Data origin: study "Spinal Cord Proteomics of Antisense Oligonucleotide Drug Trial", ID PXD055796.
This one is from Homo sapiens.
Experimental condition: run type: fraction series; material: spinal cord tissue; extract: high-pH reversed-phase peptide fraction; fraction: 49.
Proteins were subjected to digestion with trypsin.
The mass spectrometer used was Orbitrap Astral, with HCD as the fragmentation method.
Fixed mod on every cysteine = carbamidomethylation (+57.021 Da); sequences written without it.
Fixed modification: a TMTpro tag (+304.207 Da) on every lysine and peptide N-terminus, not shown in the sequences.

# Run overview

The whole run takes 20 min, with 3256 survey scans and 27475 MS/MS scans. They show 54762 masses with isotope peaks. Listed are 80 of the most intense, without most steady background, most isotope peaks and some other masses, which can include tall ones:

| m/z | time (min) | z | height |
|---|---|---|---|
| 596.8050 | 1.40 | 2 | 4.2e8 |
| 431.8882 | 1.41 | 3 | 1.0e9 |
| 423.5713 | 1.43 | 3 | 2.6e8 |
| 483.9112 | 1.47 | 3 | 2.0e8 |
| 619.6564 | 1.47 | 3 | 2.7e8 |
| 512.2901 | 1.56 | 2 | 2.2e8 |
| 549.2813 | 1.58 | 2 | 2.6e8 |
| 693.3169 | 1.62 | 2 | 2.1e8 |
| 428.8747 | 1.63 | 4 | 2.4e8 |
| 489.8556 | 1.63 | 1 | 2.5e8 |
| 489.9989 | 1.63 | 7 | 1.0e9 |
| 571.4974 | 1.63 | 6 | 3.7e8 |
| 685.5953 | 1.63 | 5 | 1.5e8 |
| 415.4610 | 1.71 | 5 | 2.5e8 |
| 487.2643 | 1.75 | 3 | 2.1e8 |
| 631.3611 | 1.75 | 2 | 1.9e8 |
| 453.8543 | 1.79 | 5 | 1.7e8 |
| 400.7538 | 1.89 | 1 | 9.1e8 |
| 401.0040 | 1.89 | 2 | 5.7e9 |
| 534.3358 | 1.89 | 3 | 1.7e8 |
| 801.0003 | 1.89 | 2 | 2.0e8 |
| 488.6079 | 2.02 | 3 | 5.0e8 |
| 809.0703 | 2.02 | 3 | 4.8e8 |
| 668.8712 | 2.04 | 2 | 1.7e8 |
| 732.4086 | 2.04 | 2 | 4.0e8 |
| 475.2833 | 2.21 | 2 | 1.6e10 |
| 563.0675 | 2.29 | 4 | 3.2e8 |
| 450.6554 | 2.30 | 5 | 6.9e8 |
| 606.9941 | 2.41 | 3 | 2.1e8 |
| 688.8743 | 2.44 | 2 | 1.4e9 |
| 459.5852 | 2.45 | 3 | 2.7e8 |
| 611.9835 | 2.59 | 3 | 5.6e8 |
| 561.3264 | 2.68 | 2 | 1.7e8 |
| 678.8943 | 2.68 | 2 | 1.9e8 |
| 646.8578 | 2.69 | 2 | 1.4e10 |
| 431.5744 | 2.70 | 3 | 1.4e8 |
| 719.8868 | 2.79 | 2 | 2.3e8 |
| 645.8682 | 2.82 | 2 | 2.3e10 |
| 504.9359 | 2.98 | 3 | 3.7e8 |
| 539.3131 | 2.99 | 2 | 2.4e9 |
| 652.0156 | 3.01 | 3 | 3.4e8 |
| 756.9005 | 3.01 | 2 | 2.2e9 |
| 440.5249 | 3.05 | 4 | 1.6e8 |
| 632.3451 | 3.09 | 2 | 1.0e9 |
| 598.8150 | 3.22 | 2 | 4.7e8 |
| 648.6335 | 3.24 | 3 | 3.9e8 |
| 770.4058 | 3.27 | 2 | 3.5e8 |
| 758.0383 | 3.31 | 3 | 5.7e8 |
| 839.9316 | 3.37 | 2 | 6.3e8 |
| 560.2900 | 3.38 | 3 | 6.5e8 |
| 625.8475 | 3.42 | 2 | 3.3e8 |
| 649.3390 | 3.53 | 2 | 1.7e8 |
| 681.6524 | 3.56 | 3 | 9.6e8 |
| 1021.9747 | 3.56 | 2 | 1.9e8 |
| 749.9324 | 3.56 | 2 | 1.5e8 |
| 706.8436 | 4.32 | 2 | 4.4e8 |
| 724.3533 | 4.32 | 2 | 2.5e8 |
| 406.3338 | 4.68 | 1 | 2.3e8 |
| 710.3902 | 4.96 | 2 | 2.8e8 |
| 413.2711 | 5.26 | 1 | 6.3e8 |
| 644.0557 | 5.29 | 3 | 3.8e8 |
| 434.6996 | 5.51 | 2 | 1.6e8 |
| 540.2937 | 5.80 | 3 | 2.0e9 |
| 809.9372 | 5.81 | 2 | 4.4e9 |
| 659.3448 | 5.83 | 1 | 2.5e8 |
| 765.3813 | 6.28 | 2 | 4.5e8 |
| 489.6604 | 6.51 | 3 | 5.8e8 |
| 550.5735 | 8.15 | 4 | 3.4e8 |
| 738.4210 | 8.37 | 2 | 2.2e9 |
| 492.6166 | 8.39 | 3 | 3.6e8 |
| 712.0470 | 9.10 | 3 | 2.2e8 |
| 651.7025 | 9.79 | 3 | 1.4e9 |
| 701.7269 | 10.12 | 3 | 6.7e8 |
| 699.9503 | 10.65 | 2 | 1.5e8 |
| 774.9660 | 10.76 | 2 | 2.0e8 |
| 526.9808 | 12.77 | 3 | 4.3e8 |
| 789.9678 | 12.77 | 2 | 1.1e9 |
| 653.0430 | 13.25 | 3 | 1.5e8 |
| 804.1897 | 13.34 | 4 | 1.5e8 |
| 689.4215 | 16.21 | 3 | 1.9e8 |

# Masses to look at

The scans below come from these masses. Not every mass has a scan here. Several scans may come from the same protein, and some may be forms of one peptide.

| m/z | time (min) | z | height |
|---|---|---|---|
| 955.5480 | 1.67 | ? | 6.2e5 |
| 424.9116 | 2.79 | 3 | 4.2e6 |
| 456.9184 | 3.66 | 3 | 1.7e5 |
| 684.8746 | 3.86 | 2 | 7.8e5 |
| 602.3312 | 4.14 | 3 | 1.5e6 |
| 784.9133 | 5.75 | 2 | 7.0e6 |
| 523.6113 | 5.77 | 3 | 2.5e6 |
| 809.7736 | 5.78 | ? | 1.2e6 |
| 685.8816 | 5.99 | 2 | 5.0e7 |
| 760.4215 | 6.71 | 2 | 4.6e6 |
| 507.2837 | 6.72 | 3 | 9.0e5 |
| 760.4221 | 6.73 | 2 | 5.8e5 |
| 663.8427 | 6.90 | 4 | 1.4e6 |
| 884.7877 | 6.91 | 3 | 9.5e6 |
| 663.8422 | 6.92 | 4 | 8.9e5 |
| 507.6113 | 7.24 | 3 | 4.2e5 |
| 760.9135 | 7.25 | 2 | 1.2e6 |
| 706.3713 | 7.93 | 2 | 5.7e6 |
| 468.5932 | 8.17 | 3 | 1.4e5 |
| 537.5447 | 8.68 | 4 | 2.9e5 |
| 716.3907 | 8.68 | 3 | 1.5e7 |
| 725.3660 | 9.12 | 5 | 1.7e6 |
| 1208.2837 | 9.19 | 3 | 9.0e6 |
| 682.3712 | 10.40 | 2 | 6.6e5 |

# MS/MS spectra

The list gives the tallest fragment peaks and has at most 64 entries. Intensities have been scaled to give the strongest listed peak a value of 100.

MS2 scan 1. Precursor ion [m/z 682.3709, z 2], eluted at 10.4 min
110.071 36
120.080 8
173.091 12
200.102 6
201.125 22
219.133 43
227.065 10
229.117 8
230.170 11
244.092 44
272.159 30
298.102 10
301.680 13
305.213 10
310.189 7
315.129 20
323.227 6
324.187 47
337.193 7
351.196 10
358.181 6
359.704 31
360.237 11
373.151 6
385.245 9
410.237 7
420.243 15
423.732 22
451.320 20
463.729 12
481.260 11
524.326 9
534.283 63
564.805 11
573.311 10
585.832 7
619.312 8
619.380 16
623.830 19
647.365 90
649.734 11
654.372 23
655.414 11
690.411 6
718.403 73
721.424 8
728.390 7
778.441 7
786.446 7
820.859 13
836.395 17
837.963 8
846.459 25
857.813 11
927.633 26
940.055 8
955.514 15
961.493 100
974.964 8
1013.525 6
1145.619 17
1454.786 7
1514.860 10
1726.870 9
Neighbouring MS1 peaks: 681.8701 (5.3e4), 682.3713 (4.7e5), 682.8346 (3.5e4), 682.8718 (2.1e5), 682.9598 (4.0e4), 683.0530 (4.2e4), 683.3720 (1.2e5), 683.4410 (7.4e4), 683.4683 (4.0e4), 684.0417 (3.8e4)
Proposed sequence: DNLAQDLATV (99%)
Protein: Glial fibrillary acidic protein (GFAP, P14136)
Identified fragments:
110.071 36 ?
120.080 8 ?
173.091 12 int AT
200.102 6 int AQ
201.125 22 y2-18
219.133 43 y2
227.065 10 ?
229.117 8 int DL
230.170 11 ?
244.092 44 int QD
272.159 30 y3-18
298.102 10 ?
301.680 13 ?
305.213 10 cleaved tag
310.189 7 ?
315.129 20 int AQD
323.227 6 ?
324.187 47 ?
337.193 7 ?
351.196 10 ?
358.181 6 ?
359.704 31 ?
360.237 11 ?
373.151 6 ?
385.245 9 y4-18
410.237 7 ?
420.243 15 b1
423.732 22 ?
451.320 20 ?
463.729 12 ?
481.260 11 ?
524.326 9 ?
534.283 63 b2
564.805 11 ?
573.311 10 ?
585.832 7 ?
619.312 8 ?
619.380 16 a3
623.830 19 ?
647.365 90 b3
649.734 11 ?
654.372 23 ?
655.414 11 ?
690.411 6 a4
718.403 73 b4
721.424 8 ?
728.390 7 ?
778.441 7 ?
786.446 7 ?
820.859 13 ?
836.395 17 ?
837.963 8 ?
846.459 25 b5
857.813 11 ?
927.633 26 ?
940.055 8 ?
955.514 15 ?
961.493 100 b6
974.964 8 ?
1013.525 6 ?
1145.619 17 b8
1454.786 7 ?
1514.860 10 ?
1726.870 9 ?

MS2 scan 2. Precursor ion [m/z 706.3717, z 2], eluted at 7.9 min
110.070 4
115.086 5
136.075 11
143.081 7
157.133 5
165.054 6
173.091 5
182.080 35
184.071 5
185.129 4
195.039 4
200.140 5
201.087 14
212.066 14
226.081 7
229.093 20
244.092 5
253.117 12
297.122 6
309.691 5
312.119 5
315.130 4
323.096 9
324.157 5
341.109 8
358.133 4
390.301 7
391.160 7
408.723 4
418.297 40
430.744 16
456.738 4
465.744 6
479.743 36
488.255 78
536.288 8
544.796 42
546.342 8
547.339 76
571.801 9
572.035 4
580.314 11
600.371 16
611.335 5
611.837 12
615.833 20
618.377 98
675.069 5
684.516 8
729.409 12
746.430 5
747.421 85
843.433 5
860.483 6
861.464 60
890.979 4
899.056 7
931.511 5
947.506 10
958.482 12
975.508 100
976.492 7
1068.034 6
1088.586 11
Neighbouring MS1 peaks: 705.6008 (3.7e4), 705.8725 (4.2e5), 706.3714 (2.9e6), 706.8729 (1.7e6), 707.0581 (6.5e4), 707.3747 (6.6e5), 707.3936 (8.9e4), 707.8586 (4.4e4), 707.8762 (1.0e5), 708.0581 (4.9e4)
Proposed sequence: LEAENNLAAY (99%)
Protein: Glial fibrillary acidic protein (GFAP, P14136)
Identified fragments:
110.070 4 ?
115.086 5 int AA-28
136.075 11 imm. Y
143.081 7 int AA
157.133 5 int LA-28
165.054 6 ?
173.091 5 int EA-28
182.080 35 y1
184.071 5 ?
185.129 4 int LA
195.039 4 ?
200.140 5 ?
201.087 14 int EA
212.066 14 ?
226.081 7 int EN-18
229.093 20 int NN
244.092 5 int EN
253.117 12 y2
297.122 6 ?
309.691 5 ?
312.119 5 ?
315.130 4 int AEN
323.096 9 ?
324.157 5 y3
341.109 8 ?
358.133 4 int ENN
390.301 7 a1
391.160 7 ?
408.723 4 ?
418.297 40 b1
430.744 16 ?
456.738 4 ?
465.744 6 ?
479.743 36 ?
488.255 78 ?
536.288 8 ?
544.796 42 ?
546.342 8 ?
547.339 76 b2
571.801 9 ?
572.035 4 ?
580.314 11 ?
600.371 16 b3-18
611.335 5 ?
611.837 12 ?
615.833 20 ?
618.377 98 b3
675.069 5 ?
684.516 8 ?
729.409 12 b4-18
746.430 5 ?
747.421 85 b4
843.433 5 ?
860.483 6 ?
861.464 60 b5
890.979 4 ?
899.056 7 ?
931.511 5 ?
947.506 10 a6
958.482 12 b6-17
975.508 100 b6
976.492 7 ?
1068.034 6 ?
1088.586 11 b7

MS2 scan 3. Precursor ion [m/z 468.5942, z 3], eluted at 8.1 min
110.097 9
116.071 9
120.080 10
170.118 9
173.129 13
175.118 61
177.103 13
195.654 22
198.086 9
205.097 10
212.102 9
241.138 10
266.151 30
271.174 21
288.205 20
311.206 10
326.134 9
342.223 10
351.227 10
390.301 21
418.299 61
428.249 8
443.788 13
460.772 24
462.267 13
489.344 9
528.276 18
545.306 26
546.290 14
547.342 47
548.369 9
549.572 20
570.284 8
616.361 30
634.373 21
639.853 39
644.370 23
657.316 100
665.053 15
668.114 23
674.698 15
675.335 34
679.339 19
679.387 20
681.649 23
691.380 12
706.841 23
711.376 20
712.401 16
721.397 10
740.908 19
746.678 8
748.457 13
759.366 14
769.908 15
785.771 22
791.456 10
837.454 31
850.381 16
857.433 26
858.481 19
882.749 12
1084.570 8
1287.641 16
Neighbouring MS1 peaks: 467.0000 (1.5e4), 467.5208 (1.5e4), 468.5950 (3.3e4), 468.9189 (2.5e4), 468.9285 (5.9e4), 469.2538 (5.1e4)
Proposed sequence: IESLE(-18.01)EEIR (60%); IES(-18.01)LEEEIR (20%)
Protein: Glial fibrillary acidic protein (GFAP, P14136), if the peptide is right
Identified fragments, assuming the first:
110.097 9 ?
116.071 9 ?
120.080 10 ?
170.118 9 ?
173.129 13 ?
175.118 61 y1
177.103 13 ?
195.654 22 ?
198.086 9 ?
205.097 10 ?
212.102 9 ?
241.138 10 ?
266.151 30 ?
271.174 21 y2-17
288.205 20 y2
311.206 10 ?
326.134 9 ?
342.223 10 ?
351.227 10 ?
390.301 21 a1
418.299 61 b1
428.249 8 ?
443.788 13 ?
460.772 24 ?
462.267 13 ?
489.344 9 ?
528.276 18 y4-18
545.306 26 ?
546.290 14 y4
547.342 47 b2
548.369 9 ?
549.572 20 ?
570.284 8 ?
616.361 30 b3-18
634.373 21 b3
639.853 39 ?
644.370 23 ?
657.316 100 y5
665.053 15 ?
668.114 23 ?
674.698 15 ?
675.335 34 ?
679.339 19 ?
679.387 20 ?
681.649 23 ?
691.380 12 ?
706.841 23 ?
711.376 20 ?
712.401 16 ?
721.397 10 ?
740.908 19 ?
746.678 8 ?
748.457 13 ?
759.366 14 ?
769.908 15 ?
785.771 22 ?
791.456 10 ?
837.454 31 ?
850.381 16 ?
857.433 26 y7
858.481 19 b5
882.749 12 ?
1084.570 8 ?
1287.641 16 ?

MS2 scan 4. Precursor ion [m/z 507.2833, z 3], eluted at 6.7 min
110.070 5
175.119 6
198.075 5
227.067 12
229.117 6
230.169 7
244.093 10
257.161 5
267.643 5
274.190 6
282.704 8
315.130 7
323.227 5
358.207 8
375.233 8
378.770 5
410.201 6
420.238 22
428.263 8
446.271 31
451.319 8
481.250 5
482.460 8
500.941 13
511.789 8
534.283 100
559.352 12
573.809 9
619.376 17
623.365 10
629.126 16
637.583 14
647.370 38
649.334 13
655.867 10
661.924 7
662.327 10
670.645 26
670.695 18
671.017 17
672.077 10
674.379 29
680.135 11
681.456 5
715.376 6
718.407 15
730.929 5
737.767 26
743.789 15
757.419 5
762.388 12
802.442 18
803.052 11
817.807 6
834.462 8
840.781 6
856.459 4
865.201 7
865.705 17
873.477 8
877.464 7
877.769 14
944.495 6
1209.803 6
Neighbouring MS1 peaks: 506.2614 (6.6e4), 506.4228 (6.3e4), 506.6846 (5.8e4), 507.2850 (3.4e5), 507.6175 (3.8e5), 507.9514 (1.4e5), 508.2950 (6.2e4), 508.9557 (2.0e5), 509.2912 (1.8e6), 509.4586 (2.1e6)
Against scan 1, the neutral mass is about 156.10 Da heavier. Shared peaks include scan 1's b1, b2, b3 and b4. Moved by the same mass: scan 1's y2 to 375.233 (y3 here).
Proposed sequence: DNLAQDLATVR (99%)
Protein: Glial fibrillary acidic protein (GFAP, P14136)
Identified fragments:
110.070 5 ?
175.119 6 y1
198.075 5 ?
227.067 12 ?
229.117 6 int DL
230.169 7 ?
244.093 10 int QD
257.161 5 y2-17
267.643 5 ?
274.190 6 y2
282.704 8 ?
315.130 7 int AQD
323.227 5 ?
358.207 8 y3-17
375.233 8 y3
378.770 5 ?
410.201 6 ?
420.238 22 b1
428.263 8 y4-18
446.271 31 y4
451.319 8 ?
481.250 5 ?
482.460 8 ?
500.941 13 ?
511.789 8 ?
534.283 100 b2
559.352 12 y5
573.809 9 ?
619.376 17 a3
623.365 10 ?
629.126 16 ?
637.583 14 ?
647.370 38 b3
649.334 13 ?
655.867 10 ?
661.924 7 ?
662.327 10 ?
670.645 26 ?
670.695 18 ?
671.017 17 ?
672.077 10 ?
674.379 29 y6
680.135 11 ?
681.456 5 ?
715.376 6 ?
718.407 15 b4
730.929 5 ?
737.767 26 ?
743.789 15 ?
757.419 5 ?
762.388 12 ?
802.442 18 y7
803.052 11 ?
817.807 6 ?
834.462 8 ?
840.781 6 ?
856.459 4 y8-17
865.201 7 ?
865.705 17 ?
873.477 8 y8
877.464 7 ?
877.769 14 ?
944.495 6 ?
1209.803 6 ?

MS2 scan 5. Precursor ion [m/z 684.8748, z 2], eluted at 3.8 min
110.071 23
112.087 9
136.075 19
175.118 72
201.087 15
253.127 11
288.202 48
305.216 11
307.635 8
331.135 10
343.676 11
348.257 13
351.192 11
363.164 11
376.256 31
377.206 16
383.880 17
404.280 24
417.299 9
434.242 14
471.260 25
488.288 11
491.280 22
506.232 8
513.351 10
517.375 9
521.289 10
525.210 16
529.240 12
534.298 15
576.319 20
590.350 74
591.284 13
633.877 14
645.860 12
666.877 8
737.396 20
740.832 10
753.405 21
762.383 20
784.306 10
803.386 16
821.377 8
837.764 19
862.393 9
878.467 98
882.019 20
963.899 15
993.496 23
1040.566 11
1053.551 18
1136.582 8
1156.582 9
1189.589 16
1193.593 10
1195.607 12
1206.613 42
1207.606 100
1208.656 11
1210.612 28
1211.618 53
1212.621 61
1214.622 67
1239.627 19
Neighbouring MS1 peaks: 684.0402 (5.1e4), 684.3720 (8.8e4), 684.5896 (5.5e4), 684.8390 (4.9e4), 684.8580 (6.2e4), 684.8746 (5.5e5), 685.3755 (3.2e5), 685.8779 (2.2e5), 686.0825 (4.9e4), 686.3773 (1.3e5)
Proposed sequence: ADVYQAELR (99%)
Protein: Glial fibrillary acidic protein (GFAP, P14136)
Identified fragments:
110.071 23 ?
112.087 9 imm. R-17
136.075 19 imm. Y
175.118 72 y1
201.087 15 ?
253.127 11 ?
288.202 48 y2
305.216 11 cleaved tag
307.635 8 ?
331.135 10 ?
343.676 11 ?
348.257 13 a1
351.192 11 ?
363.164 11 int YQA
376.256 31 b1
377.206 16 ?
383.880 17 ?
404.280 24 ?
417.299 9 ?
434.242 14 ?
471.260 25 y4-17
488.288 11 y4
491.280 22 b2
506.232 8 ?
513.351 10 ?
517.375 9 ?
521.289 10 ?
525.210 16 ?
529.240 12 ?
534.298 15 ?
576.319 20 ?
590.350 74 b3
591.284 13 ?
633.877 14 ?
645.860 12 ?
666.877 8 ?
737.396 20 ?
740.832 10 ?
753.405 21 b4
762.383 20 y6-17
784.306 10 ?
803.386 16 ?
821.377 8 ?
837.764 19 ?
862.393 9 ?
878.467 98 y7
882.019 20 ?
963.899 15 ?
993.496 23 y8
1040.566 11 ?
1053.551 18 ?
1136.582 8 ?
1156.582 9 ?
1189.589 16 ?
1193.593 10 ?
1195.607 12 ?
1206.613 42 ?
1207.606 100 ?
1208.656 11 ?
1210.612 28 ?
1211.618 53 ?
1212.621 61 ?
1214.622 67 ?
1239.627 19 ?

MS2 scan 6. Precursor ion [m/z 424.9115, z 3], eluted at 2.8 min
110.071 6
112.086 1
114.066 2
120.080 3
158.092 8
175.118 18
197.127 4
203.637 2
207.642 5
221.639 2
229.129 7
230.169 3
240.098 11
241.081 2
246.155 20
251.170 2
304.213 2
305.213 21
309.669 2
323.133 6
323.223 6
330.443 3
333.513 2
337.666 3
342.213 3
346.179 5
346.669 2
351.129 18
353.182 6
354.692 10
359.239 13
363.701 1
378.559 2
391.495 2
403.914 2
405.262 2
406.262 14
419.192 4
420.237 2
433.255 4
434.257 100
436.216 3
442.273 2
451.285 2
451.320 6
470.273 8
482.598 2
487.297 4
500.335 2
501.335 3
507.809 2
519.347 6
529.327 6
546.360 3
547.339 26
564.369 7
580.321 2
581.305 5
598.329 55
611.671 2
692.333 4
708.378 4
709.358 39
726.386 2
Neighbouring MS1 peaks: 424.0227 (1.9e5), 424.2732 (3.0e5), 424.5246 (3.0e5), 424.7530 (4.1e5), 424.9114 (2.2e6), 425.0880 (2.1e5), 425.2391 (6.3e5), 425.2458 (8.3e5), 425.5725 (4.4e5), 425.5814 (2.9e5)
Proposed sequence: ELQE(-18.01)QLAR (90%)
Protein: Glial fibrillary acidic protein (GFAP, P14136)
Identified fragments:
110.071 6 ?
112.086 1 imm. R-17
114.066 2 ?
120.080 3 ?
158.092 8 y1-17
175.118 18 y1
197.127 4 ?
203.637 2 ?
207.642 5 ?
221.639 2 ?
229.129 7 y2-17
230.169 3 ?
240.098 11 int QE(-18.01)
241.081 2 ?
246.155 20 y2
251.170 2 ?
304.213 2 ?
305.213 21 cleaved tag
309.669 2 ?
323.133 6 ?
323.223 6 ?
330.443 3 ?
333.513 2 ?
337.666 3 ?
342.213 3 y3-17
346.179 5 ?
346.669 2 ?
351.129 18 ?
353.182 6 int LQE(-18.01)
354.692 10 y6-18(2+)
359.239 13 y3
363.701 1 y6(2+)
378.559 2 ?
391.495 2 ?
403.914 2 ?
405.262 2 ?
406.262 14 a1
419.192 4 ?
420.237 2 y7(2+)
433.255 4 ?
434.257 100 b1
436.216 3 ?
442.273 2 ?
451.285 2 ?
451.320 6 ?
470.273 8 y4-17
482.598 2 ?
487.297 4 y4
500.335 2 ?
501.335 3 ?
507.809 2 ?
519.347 6 a2
529.327 6 b2-18
546.360 3 ?
547.339 26 b2
564.369 7 ?
580.321 2 y5-18
581.305 5 y5-17
598.329 55 y5
611.671 2 ?
692.333 4 ?
708.378 4 y6-18
709.358 39 y6-17
726.386 2 y6

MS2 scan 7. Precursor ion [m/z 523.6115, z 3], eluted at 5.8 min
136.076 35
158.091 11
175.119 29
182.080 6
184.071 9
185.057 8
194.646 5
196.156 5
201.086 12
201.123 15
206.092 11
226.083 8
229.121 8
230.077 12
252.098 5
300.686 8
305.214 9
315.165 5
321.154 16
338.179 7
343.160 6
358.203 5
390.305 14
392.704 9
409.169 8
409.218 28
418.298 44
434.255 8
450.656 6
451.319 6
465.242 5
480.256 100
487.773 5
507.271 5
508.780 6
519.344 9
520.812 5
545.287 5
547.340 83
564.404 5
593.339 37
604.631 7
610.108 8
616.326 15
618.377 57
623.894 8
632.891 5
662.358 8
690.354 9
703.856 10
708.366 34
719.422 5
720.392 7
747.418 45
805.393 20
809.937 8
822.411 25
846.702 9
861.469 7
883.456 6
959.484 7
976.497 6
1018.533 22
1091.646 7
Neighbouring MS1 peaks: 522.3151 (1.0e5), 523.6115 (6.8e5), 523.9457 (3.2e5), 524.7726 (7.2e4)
Against scan 2, this peptide measures about 157.08 Da heavier. Shared peaks include scan 2's b1, b2, b3, b4 and b5.
Proposed sequence: LEAENN(+0.98)LAAYR (99%)
Protein: Glial fibrillary acidic protein (GFAP, P14136)
Identified fragments:
136.076 35 imm. Y
158.091 11 y1-17
175.119 29 y1
182.080 6 ?
184.071 9 ?
185.057 8 ?
194.646 5 ?
196.156 5 ?
201.086 12 int EA
201.123 15 ?
206.092 11 ?
226.083 8 ?
229.121 8 ?
230.077 12 int NN(+0.98)
252.098 5 ?
300.686 8 ?
305.214 9 cleaved tag
315.165 5 ?
321.154 16 y2-17
338.179 7 y2
343.160 6 int NN(+0.98)L
358.203 5 ?
390.305 14 a1
392.704 9 ?
409.169 8 ?
409.218 28 y3
418.298 44 b1
434.255 8 ?
450.656 6 ?
451.319 6 ?
465.242 5 ?
480.256 100 y4
487.773 5 ?
507.271 5 ?
508.780 6 ?
519.344 9 a2
520.812 5 ?
545.287 5 ?
547.340 83 b2
564.404 5 ?
593.339 37 y5
604.631 7 ?
610.108 8 ?
616.326 15 ?
618.377 57 b3
623.894 8 ?
632.891 5 ?
662.358 8 ?
690.354 9 ?
703.856 10 ?
708.366 34 y6
719.422 5 a4
720.392 7 ?
747.418 45 b4
805.393 20 ?
809.937 8 ?
822.411 25 y7
846.702 9 ?
861.469 7 b5
883.456 6 ?
959.484 7 ?
976.497 6 b6
1018.533 22 ?
1091.646 7 ?

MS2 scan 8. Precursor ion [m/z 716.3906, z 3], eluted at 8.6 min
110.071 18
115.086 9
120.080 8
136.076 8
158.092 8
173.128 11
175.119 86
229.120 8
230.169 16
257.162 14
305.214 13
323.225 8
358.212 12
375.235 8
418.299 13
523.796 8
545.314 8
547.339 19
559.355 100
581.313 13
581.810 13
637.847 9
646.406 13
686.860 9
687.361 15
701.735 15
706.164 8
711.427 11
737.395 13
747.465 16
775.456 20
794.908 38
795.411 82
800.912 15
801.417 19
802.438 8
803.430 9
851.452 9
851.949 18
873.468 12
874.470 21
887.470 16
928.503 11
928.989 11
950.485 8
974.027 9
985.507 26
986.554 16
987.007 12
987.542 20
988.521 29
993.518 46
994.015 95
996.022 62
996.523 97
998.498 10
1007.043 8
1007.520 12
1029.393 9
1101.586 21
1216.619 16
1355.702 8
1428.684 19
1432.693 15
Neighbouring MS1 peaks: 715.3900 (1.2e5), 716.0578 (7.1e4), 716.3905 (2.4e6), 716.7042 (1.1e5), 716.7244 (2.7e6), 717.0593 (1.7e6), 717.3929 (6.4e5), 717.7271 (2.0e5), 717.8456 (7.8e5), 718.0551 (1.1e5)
Relative to scan 4, this peptide measures about 627.32 Da heavier. The peaks in common include that scan's y1, y3, y5, y7 and y8.
Proposed sequence: LEVERDN(+0.98)LAQDLATVR (98%)
Protein: Glial fibrillary acidic protein (GFAP, P14136)
Identified fragments:
110.071 18 ?
115.086 9 ?
120.080 8 ?
136.076 8 ?
158.092 8 y1-17
173.128 11 ?
175.119 86 y1
229.120 8 ?
230.169 16 ?
257.162 14 y2-17
305.214 13 cleaved tag
323.225 8 ?
358.212 12 y3-17
375.235 8 y3
418.299 13 b1
523.796 8 b6(2+)
545.314 8 ?
547.339 19 b2
559.355 100 y5
581.313 13 b7(2+)
581.810 13 b7(2+) isotope
637.847 9 b8(2+)
646.406 13 b3
686.860 9 y12(2+)
687.361 15 y12(2+) isotope
701.735 15 ?
706.164 8 ?
711.427 11 ?
737.395 13 b10(2+)
747.465 16 ?
775.456 20 b4
794.908 38 b11(2+)
795.411 82 ?
800.912 15 y14(2+)
801.417 19 y14(2+) isotope
802.438 8 y7
803.430 9 ?
851.452 9 b12(2+)
851.949 18 b12(2+) isotope
873.468 12 y8
874.470 21 ?
887.470 16 ?
928.503 11 ?
928.989 11 b14-17(2+)
950.485 8 ?
974.027 9 ?
985.507 26 ?
986.554 16 y9
987.007 12 ?
987.542 20 ?
988.521 29 ?
993.518 46 ?
994.015 95 ?
996.022 62 ?
996.523 97 ?
998.498 10 ?
1007.043 8 ?
1007.520 12 ?
1029.393 9 ?
1101.586 21 y10
1216.619 16 y11
1355.702 8 y12-17
1428.684 19 ?
1432.693 15 ?

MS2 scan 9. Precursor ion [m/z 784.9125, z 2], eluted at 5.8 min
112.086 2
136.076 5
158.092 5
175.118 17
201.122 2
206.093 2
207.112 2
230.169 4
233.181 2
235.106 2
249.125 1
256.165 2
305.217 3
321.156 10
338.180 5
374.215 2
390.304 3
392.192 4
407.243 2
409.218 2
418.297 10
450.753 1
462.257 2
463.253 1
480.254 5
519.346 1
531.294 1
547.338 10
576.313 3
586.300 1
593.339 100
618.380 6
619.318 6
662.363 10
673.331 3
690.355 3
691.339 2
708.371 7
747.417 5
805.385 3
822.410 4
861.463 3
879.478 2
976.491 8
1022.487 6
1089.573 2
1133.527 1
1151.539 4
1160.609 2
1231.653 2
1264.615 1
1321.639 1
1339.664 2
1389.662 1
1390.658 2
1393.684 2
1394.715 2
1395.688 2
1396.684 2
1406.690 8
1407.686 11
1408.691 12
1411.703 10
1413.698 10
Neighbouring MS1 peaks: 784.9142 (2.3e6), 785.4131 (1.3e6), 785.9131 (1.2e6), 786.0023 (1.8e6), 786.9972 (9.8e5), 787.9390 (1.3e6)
Same neutral mass as scan 7, in a different charge state and at about the same time. Recurring here: that scan's b6, y1, y2, y3, y4, y5, y6 and y7.
Proposed sequence: LEAENN(+0.98)LAAYR (99%)
Protein: Glial fibrillary acidic protein (GFAP, P14136)
Identified fragments:
112.086 2 imm. R-17
136.076 5 imm. Y
158.092 5 y1-17
175.118 17 y1
201.122 2 ?
206.093 2 ?
207.112 2 int AY-28
230.169 4 ?
233.181 2 ?
235.106 2 int AY
249.125 1 ?
256.165 2 int LAA
305.217 3 ?
321.156 10 y2-17
338.180 5 y2
374.215 2 ?
390.304 3 a1
392.192 4 y3-17
407.243 2 ?
409.218 2 y3
418.297 10 b1
450.753 1 ?
462.257 2 ?
463.253 1 ?
480.254 5 y4
519.346 1 a2
531.294 1 ?
547.338 10 b2
576.313 3 y5-17
586.300 1 ?
593.339 100 y5
618.380 6 b3
619.318 6 ?
662.363 10 ?
673.331 3 ?
690.355 3 ?
691.339 2 y6-17
708.371 7 y6
747.417 5 b4
805.385 3 y7-17
822.410 4 y7
861.463 3 b5
879.478 2 ?
976.491 8 b6
1022.487 6 y9
1089.573 2 b7
1133.527 1 y10-18
1151.539 4 y10
1160.609 2 b8
1231.653 2 b9
1264.615 1 ?
1321.639 1 ?
1339.664 2 ?
1389.662 1 ?
1390.658 2 ?
1393.684 2 ?
1394.715 2 b10
1395.688 2 ?
1396.684 2 ?
1406.690 8 ?
1407.686 11 ?
1408.691 12 ?
1411.703 10 ?
1413.698 10 ?

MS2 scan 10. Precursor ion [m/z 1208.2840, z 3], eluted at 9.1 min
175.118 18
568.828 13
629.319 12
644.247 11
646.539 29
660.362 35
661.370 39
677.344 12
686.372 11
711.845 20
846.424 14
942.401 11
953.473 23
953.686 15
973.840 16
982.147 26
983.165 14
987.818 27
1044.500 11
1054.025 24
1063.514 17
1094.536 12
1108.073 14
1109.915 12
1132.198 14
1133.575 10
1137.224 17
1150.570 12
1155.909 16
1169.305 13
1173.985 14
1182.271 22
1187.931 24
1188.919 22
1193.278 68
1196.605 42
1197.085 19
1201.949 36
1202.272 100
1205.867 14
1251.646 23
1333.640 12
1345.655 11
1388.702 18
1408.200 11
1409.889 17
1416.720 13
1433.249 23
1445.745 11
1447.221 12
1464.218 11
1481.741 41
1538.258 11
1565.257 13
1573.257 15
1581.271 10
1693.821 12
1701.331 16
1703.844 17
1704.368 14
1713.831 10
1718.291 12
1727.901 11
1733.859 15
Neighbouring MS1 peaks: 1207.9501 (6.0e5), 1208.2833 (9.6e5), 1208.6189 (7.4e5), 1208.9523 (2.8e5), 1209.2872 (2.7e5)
Proposed sequence: LQDETNLRLEAENNLAAYRQEADEATLAR at M+1 (60%)
Protein: Glial fibrillary acidic protein (GFAP, P14136), if the peptide is right
Identified fragments:
175.118 18 y1
568.828 13 ?
629.319 12 ?
644.247 11 ?
646.539 29 ?
660.362 35 y6
661.370 39 b3
677.344 12 ?
686.372 11 ?
711.845 20 y12(2+)
846.424 14 y8
942.401 11 ?
953.473 23 y17(2+)
953.686 15 ?
973.840 16 ?
982.147 26 ?
983.165 14 ?
987.818 27 y26(3+)
1044.500 11 y19-18(2+)
1054.025 24 ?
1063.514 17 ?
1094.536 12 ?
1108.073 14 ?
1109.915 12 ?
1132.198 14 ?
1133.575 10 ?
1137.224 17 ?
1150.570 12 ?
1155.909 16 ?
1169.305 13 ?
1173.985 14 ?
1182.271 22 ?
1187.931 24 ?
1188.919 22 ?
1193.278 68 ?
1196.605 42 ?
1197.085 19 ?
1201.949 36 prec-18(3+)
1202.272 100 prec-17(3+)
1205.867 14 ?
1251.646 23 b19-17(2+)
1333.640 12 ?
1345.655 11 ?
1388.702 18 b21(2+)
1408.200 11 y25-17(2+)
1409.889 17 ?
1416.720 13 y25(2+)
1433.249 23 ?
1445.745 11 ?
1447.221 12 ?
1464.218 11 ?
1481.741 41 b23(2+)
1538.258 11 ?
1565.257 13 ?
1573.257 15 b25-17(2+)
1581.271 10 ?
1693.821 12 ?
1701.331 16 ?
1703.844 17 ?
1704.368 14 ?
1713.831 10 ?
1718.291 12 ?
1727.901 11 ?
1733.859 15 ?

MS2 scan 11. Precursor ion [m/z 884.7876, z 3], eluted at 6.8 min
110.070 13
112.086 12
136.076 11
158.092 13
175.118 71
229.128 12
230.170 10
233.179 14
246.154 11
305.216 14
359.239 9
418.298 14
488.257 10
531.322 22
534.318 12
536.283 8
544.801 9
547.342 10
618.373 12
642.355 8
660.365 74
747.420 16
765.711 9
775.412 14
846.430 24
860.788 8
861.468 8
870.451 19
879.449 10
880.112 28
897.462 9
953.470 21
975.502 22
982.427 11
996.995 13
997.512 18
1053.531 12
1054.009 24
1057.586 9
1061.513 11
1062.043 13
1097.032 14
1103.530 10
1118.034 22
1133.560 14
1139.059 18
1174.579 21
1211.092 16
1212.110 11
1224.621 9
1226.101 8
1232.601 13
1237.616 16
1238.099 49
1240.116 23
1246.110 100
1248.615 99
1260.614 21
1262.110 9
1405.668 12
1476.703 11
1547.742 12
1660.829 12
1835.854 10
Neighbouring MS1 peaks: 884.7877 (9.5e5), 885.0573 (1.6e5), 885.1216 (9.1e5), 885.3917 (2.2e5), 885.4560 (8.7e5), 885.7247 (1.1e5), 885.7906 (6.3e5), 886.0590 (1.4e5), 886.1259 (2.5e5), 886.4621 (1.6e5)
Compared with scan 2, the neutral mass is about 1240.61 Da heavier. Shared peaks include that scan's b1, b2, b3, b4, b5 and b6.
Proposed sequence: LEAENNLAAYRQEADEATLAR (99%)
Protein: Glial fibrillary acidic protein (GFAP, P14136)
Identified fragments:
110.070 13 ?
112.086 12 imm. R-17
136.076 11 imm. Y
158.092 13 y1-17
175.118 71 y1
229.128 12 y2-17
230.170 10 ?
233.179 14 ?
246.154 11 y2
305.216 14 cleaved tag
359.239 9 y3
418.298 14 b1
488.257 10 ?
531.322 22 y5
534.318 12 ?
536.283 8 ?
544.801 9 ?
547.342 10 b2
618.373 12 b3
642.355 8 y6-18
660.365 74 y6
747.420 16 b4
765.711 9 ?
775.412 14 b11(2+)
846.430 24 y8
860.788 8 ?
861.468 8 b5
870.451 19 ?
879.449 10 ?
880.112 28 ?
897.462 9 ?
953.470 21 y17(2+)
975.502 22 b6
982.427 11 ?
996.995 13 b15(2+)
997.512 18 ?
1053.531 12 ?
1054.009 24 ?
1057.586 9 ?
1061.513 11 b16(2+)
1062.043 13 ?
1097.032 14 b17(2+)
1103.530 10 y10
1118.034 22 y20(2+)
1133.560 14 ?
1139.059 18 b18-17(2+)
1174.579 21 ?
1211.092 16 ?
1212.110 11 ?
1224.621 9 ?
1226.101 8 ?
1232.601 13 ?
1237.616 16 ?
1238.099 49 ?
1240.116 23 ?
1246.110 100 ?
1248.615 99 ?
1260.614 21 ?
1262.110 9 ?
1405.668 12 y12-17
1476.703 11 y13-17
1547.742 12 y14-17
1660.829 12 b12-17
1835.854 10 ?

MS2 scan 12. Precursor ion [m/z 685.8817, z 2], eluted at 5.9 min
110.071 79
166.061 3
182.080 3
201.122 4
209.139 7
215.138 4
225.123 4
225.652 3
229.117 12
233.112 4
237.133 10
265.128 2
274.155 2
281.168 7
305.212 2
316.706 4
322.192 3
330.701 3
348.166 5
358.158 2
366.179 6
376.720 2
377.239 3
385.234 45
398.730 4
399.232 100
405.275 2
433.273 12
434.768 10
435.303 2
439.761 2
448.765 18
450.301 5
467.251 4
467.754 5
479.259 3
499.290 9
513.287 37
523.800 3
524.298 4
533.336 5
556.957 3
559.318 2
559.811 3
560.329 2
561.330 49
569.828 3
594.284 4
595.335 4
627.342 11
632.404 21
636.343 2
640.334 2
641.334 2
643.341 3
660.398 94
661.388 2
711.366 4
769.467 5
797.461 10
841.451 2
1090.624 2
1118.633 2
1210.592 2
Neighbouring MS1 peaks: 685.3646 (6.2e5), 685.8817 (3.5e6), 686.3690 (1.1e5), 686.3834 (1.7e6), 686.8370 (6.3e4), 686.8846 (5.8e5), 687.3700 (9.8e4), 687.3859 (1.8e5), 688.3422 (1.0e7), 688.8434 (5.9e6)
Proposed sequence: QQVHVELDV (99%)
Protein: Glial fibrillary acidic protein (GFAP, P14136)
Identified fragments:
110.071 79 imm. H
166.061 3 ?
182.080 3 ?
201.122 4 int VE-28
209.139 7 int VH-28
215.138 4 ?
225.123 4 ?
225.652 3 ?
229.117 12 int VE
233.112 4 y2
237.133 10 int VH
265.128 2 ?
274.155 2 ?
281.168 7 ?
305.212 2 cleaved tag
316.706 4 ?
322.192 3 ?
330.701 3 ?
348.166 5 int HVE-18
358.158 2 int ELD
366.179 6 int HVE
376.720 2 ?
377.239 3 ?
385.234 45 ?
398.730 4 ?
399.232 100 b4(2+)
405.275 2 a1
433.273 12 b1
434.768 10 ?
435.303 2 ?
439.761 2 b5-18(2+)
448.765 18 b5(2+)
450.301 5 ?
467.251 4 ?
467.754 5 ?
479.259 3 int HVEL
499.290 9 ?
513.287 37 b6(2+)
523.800 3 ?
524.298 4 ?
533.336 5 a2
556.957 3 ?
559.318 2 ?
559.811 3 ?
560.329 2 ?
561.330 49 b2
569.828 3 b7(2+)
594.284 4 ?
595.335 4 ?
627.342 11 b8(2+)
632.404 21 a3
636.343 2 ?
640.334 2 ?
641.334 2 ?
643.341 3 ?
660.398 94 b3
661.388 2 ?
711.366 4 y6
769.467 5 a4
797.461 10 b4
841.451 2 ?
1090.624 2 ?
1118.633 2 ?
1210.592 2 ?

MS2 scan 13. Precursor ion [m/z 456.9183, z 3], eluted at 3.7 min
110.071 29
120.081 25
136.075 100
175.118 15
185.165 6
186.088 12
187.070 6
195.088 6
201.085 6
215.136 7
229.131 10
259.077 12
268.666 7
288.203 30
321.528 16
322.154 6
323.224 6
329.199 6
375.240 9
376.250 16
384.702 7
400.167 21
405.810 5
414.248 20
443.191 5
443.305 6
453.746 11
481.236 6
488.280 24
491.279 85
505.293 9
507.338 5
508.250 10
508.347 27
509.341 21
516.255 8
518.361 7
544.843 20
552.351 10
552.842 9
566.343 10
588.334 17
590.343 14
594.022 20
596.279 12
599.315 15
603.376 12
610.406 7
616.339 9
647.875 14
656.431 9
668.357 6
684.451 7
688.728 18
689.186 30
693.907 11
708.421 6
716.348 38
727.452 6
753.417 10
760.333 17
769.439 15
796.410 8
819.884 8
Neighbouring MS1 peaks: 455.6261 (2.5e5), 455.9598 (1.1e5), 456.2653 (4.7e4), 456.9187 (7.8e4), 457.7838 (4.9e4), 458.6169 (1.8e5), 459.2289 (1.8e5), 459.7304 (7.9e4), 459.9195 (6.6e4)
The same neutral mass as scan 5, in a different charge state and at about the same time. The peaks in common include that scan's b1, b2, b3, b4, y1, y2 and y4.
Proposed sequence: ADVYQAELR (99%)
Protein: Glial fibrillary acidic protein (GFAP, P14136)
Identified fragments:
110.071 29 ?
120.081 25 ?
136.075 100 imm. Y
175.118 15 y1
185.165 6 ?
186.088 12 ?
187.070 6 ?
195.088 6 ?
201.085 6 ?
215.136 7 ?
229.131 10 ?
259.077 12 ?
268.666 7 ?
288.203 30 y2
321.528 16 ?
322.154 6 ?
323.224 6 ?
329.199 6 ?
375.240 9 ?
376.250 16 b1
384.702 7 ?
400.167 21 ?
405.810 5 ?
414.248 20 ?
443.191 5 ?
443.305 6 ?
453.746 11 ?
481.236 6 ?
488.280 24 y4
491.279 85 b2
505.293 9 ?
507.338 5 ?
508.250 10 ?
508.347 27 ?
509.341 21 ?
516.255 8 ?
518.361 7 ?
544.843 20 ?
552.351 10 ?
552.842 9 ?
566.343 10 ?
588.334 17 ?
590.343 14 b3
594.022 20 ?
596.279 12 ?
599.315 15 y5-17
603.376 12 ?
610.406 7 ?
616.339 9 y5
647.875 14 ?
656.431 9 ?
668.357 6 ?
684.451 7 ?
688.728 18 ?
689.186 30 ?
693.907 11 ?
708.421 6 ?
716.348 38 ?
727.452 6 ?
753.417 10 b4
760.333 17 ?
769.439 15 ?
796.410 8 ?
819.884 8 ?

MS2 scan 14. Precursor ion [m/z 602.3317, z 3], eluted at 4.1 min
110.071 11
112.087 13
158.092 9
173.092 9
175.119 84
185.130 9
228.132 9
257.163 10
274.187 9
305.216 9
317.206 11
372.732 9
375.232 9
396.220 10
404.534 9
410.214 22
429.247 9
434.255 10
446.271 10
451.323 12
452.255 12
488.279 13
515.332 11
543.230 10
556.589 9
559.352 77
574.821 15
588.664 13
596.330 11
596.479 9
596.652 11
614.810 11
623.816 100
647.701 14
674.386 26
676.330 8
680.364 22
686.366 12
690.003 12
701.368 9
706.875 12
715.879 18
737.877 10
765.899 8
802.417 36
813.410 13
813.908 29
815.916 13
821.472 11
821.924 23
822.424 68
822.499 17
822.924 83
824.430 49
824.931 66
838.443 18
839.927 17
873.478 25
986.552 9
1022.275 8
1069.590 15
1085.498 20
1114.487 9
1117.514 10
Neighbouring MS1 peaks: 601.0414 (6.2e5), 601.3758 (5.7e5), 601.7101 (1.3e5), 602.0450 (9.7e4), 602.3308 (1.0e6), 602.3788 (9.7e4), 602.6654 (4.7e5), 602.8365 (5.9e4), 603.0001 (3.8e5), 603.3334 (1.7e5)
Compared with scan 4, this peptide measures about 285.15 Da heavier. Shared peaks include that scan's y1, y2, y3, y4, y5, y6 and y8.
Proposed sequence: ERDNLAQDLATVR (99%)
Protein: Glial fibrillary acidic protein (GFAP, P14136)
Identified fragments:
110.071 11 ?
112.087 13 imm. R-17
158.092 9 y1-17
173.092 9 int AT
175.119 84 y1
185.130 9 int LA
228.132 9 int NL
257.163 10 y2-17
274.187 9 y2
305.216 9 ?
317.206 11 ?
372.732 9 ?
375.232 9 y3
396.220 10 ?
404.534 9 ?
410.214 22 b4(2+)
429.247 9 y4-17
434.255 10 b1
446.271 10 y4
451.323 12 ?
452.255 12 ?
488.279 13 ?
515.332 11 ?
543.230 10 ?
556.589 9 ?
559.352 77 y5
574.821 15 ?
588.664 13 ?
596.330 11 prec-18(3+)
596.479 9 ?
596.652 11 prec-17(3+)
614.810 11 b8-18(2+)
623.816 100 b8(2+)
647.701 14 ?
674.386 26 y6
676.330 8 ?
680.364 22 b9(2+)
686.366 12 y12(2+)
690.003 12 ?
701.368 9 ?
706.875 12 b10-18(2+)
715.879 18 b10(2+)
737.877 10 ?
765.899 8 ?
802.417 36 ?
813.410 13 ?
813.908 29 ?
815.916 13 ?
821.472 11 ?
821.924 23 ?
822.424 68 ?
822.499 17 ?
822.924 83 ?
824.430 49 ?
824.931 66 ?
838.443 18 ?
839.927 17 ?
873.478 25 y8
986.552 9 y9
1022.275 8 ?
1069.590 15 ?
1085.498 20 ?
1114.487 9 ?
1117.514 10 ?

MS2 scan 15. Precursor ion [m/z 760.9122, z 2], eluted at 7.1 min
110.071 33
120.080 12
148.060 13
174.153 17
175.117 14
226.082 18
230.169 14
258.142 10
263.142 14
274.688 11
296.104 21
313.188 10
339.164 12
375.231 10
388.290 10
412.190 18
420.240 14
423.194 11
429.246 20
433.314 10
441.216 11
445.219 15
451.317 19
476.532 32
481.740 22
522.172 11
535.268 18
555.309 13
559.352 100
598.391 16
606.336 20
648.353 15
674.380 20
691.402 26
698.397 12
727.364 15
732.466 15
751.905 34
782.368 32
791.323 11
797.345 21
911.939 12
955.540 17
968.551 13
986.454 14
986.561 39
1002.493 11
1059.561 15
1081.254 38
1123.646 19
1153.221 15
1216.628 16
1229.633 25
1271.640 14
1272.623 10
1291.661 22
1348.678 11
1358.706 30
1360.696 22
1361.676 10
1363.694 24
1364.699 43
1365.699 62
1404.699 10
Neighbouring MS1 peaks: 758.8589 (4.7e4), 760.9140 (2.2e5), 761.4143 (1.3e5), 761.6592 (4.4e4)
Compared with scan 4, this peptide measures about 0.98 Da heavier. Shared peaks include scan 4's b1, y1, y3, y5 and y6. Moved by the same mass: scan 4's b2 to 535.268, b3 to 648.353.
Proposed sequence: DN(+0.98)LAQDLATVR (99%)
Protein: Glial fibrillary acidic protein (GFAP, P14136)
Identified fragments:
110.071 33 ?
120.080 12 ?
148.060 13 ?
174.153 17 ?
175.117 14 y1
226.082 18 ?
230.169 14 ?
258.142 10 ?
263.142 14 ?
274.688 11 ?
296.104 21 ?
313.188 10 int LAQ
339.164 12 ?
375.231 10 y3
388.290 10 ?
412.190 18 ?
420.240 14 b1
423.194 11 ?
429.246 20 y4-17
433.314 10 ?
441.216 11 ?
445.219 15 ?
451.317 19 ?
476.532 32 ?
481.740 22 ?
522.172 11 ?
535.268 18 b2
555.309 13 ?
559.352 100 y5
598.391 16 ?
606.336 20 ?
648.353 15 b3
674.380 20 y6
691.402 26 ?
698.397 12 ?
727.364 15 ?
732.466 15 ?
751.905 34 prec-18(2+)
782.368 32 ?
791.323 11 ?
797.345 21 ?
911.939 12 ?
955.540 17 ?
968.551 13 y9-18
986.454 14 ?
986.561 39 y9
1002.493 11 ?
1059.561 15 ?
1081.254 38 ?
1123.646 19 ?
1153.221 15 ?
1216.628 16 ?
1229.633 25 b9-18
1271.640 14 ?
1272.623 10 ?
1291.661 22 ?
1348.678 11 ?
1358.706 30 ?
1360.696 22 ?
1361.676 10 ?
1363.694 24 ?
1364.699 43 ?
1365.699 62 ?
1404.699 10 ?

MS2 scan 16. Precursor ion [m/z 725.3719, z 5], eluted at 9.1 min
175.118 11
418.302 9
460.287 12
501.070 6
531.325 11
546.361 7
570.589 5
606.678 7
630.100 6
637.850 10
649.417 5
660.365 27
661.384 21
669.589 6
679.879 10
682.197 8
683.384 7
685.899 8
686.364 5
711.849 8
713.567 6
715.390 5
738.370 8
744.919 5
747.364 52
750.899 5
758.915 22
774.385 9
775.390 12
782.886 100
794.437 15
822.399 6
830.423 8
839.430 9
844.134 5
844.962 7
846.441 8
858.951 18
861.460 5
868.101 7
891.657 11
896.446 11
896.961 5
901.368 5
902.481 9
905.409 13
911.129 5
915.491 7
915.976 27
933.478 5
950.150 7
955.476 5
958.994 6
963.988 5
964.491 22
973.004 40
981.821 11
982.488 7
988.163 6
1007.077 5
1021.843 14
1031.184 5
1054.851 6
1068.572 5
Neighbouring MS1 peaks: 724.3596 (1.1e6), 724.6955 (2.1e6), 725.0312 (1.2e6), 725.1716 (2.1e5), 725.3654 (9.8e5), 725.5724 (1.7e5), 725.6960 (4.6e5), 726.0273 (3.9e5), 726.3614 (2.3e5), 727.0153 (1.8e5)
Proposed sequence: LQDETNLRLEAENNLAAYRQEADEATLAR at M+1 (99%)
Protein: Glial fibrillary acidic protein (GFAP, P14136)
Identified fragments:
175.118 11 y1
418.302 9 b1
460.287 12 y4
501.070 6 ?
531.325 11 y5
546.361 7 b2
570.589 5 ?
606.678 7 ?
630.100 6 ?
637.850 10 b8(2+)
649.417 5 ?
660.365 27 y6
661.384 21 b3
669.589 6 ?
679.879 10 ?
682.197 8 ?
683.384 7 ?
685.899 8 ?
686.364 5 ?
711.849 8 y12(2+)
713.567 6 ?
715.390 5 ?
738.370 8 y13-18(2+)
744.919 5 ?
747.364 52 y13(2+)
750.899 5 ?
758.915 22 b10(2+)
774.385 9 y14-17(2+)
775.390 12 y7
782.886 100 y14(2+)
794.437 15 b11(2+)
822.399 6 ?
830.423 8 y15-18(2+)
839.430 9 y15(2+)
844.134 5 ?
844.962 7 ?
846.441 8 y8
858.951 18 b12(2+)
861.460 5 ?
868.101 7 ?
891.657 11 ?
896.446 11 y16(2+)
896.961 5 ?
901.368 5 ?
902.481 9 ?
905.409 13 ?
911.129 5 y24(3+)
915.491 7 ?
915.976 27 b13(2+)
933.478 5 ?
950.150 7 ?
955.476 5 ?
958.994 6 ?
963.988 5 b14-18(2+)
964.491 22 b14-17(2+)
973.004 40 b14(2+)
981.821 11 ?
982.488 7 ?
988.163 6 b23(3+)
1007.077 5 ?
1021.843 14 ?
1031.184 5 b24(3+)
1054.851 6 b25(3+)
1068.572 5 ?

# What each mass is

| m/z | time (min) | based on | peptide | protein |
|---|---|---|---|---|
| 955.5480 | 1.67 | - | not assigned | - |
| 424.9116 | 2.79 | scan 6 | ELQE(-18.01)QLAR | GFAP |
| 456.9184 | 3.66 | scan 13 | ADVYQAELR | GFAP |
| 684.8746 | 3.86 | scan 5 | ADVYQAELR | GFAP |
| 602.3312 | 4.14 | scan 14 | ERDNLAQDLATVR | GFAP |
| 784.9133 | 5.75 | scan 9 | LEAENN(+0.98)LAAYR | GFAP |
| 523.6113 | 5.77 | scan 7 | LEAENN(+0.98)LAAYR | GFAP |
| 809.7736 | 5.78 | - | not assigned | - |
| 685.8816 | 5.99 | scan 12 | QQVHVELDV | GFAP |
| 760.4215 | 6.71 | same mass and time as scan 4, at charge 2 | DNLAQDLATVR | GFAP |
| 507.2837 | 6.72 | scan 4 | DNLAQDLATVR | GFAP |
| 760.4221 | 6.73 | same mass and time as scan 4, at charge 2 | DNLAQDLATVR | GFAP |
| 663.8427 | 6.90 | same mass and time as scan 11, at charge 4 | LEAENNLAAYRQEADEATLAR | GFAP |
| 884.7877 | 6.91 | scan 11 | LEAENNLAAYRQEADEATLAR | GFAP |
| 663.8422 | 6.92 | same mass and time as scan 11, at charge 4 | LEAENNLAAYRQEADEATLAR | GFAP |
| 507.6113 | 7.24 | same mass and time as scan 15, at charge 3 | DN(+0.98)LAQDLATVR | GFAP |
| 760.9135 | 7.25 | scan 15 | DN(+0.98)LAQDLATVR | GFAP |
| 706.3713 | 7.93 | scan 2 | LEAENNLAAY | GFAP |
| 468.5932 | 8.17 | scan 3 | IESLE(-18.01)EEIR (uncertain) | GFAP, if the peptide is right |
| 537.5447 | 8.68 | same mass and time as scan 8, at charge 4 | LEVERDN(+0.98)LAQDLATVR | GFAP |
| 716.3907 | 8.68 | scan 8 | LEVERDN(+0.98)LAQDLATVR | GFAP |
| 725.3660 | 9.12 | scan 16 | LQDETNLRLEAENNLAAYRQEADEATLAR at M+1 | GFAP |
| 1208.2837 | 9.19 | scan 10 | LQDETNLRLEAENNLAAYRQEADEATLAR at M+1 (uncertain) | GFAP, if the peptide is right |
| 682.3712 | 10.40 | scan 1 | DNLAQDLATV | GFAP |

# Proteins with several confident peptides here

- Scans 1, 2, 4, 5, 6, 7, 8, 9, 11, 12, 13, 14, 15 and 16: 11 peptides of Glial fibrillary acidic protein (GFAP, P14136). These scans cover residues 113-121, 137-152, 155-183 and 210-226 of its 432 residues. Scans 3 and 10 may belong here too.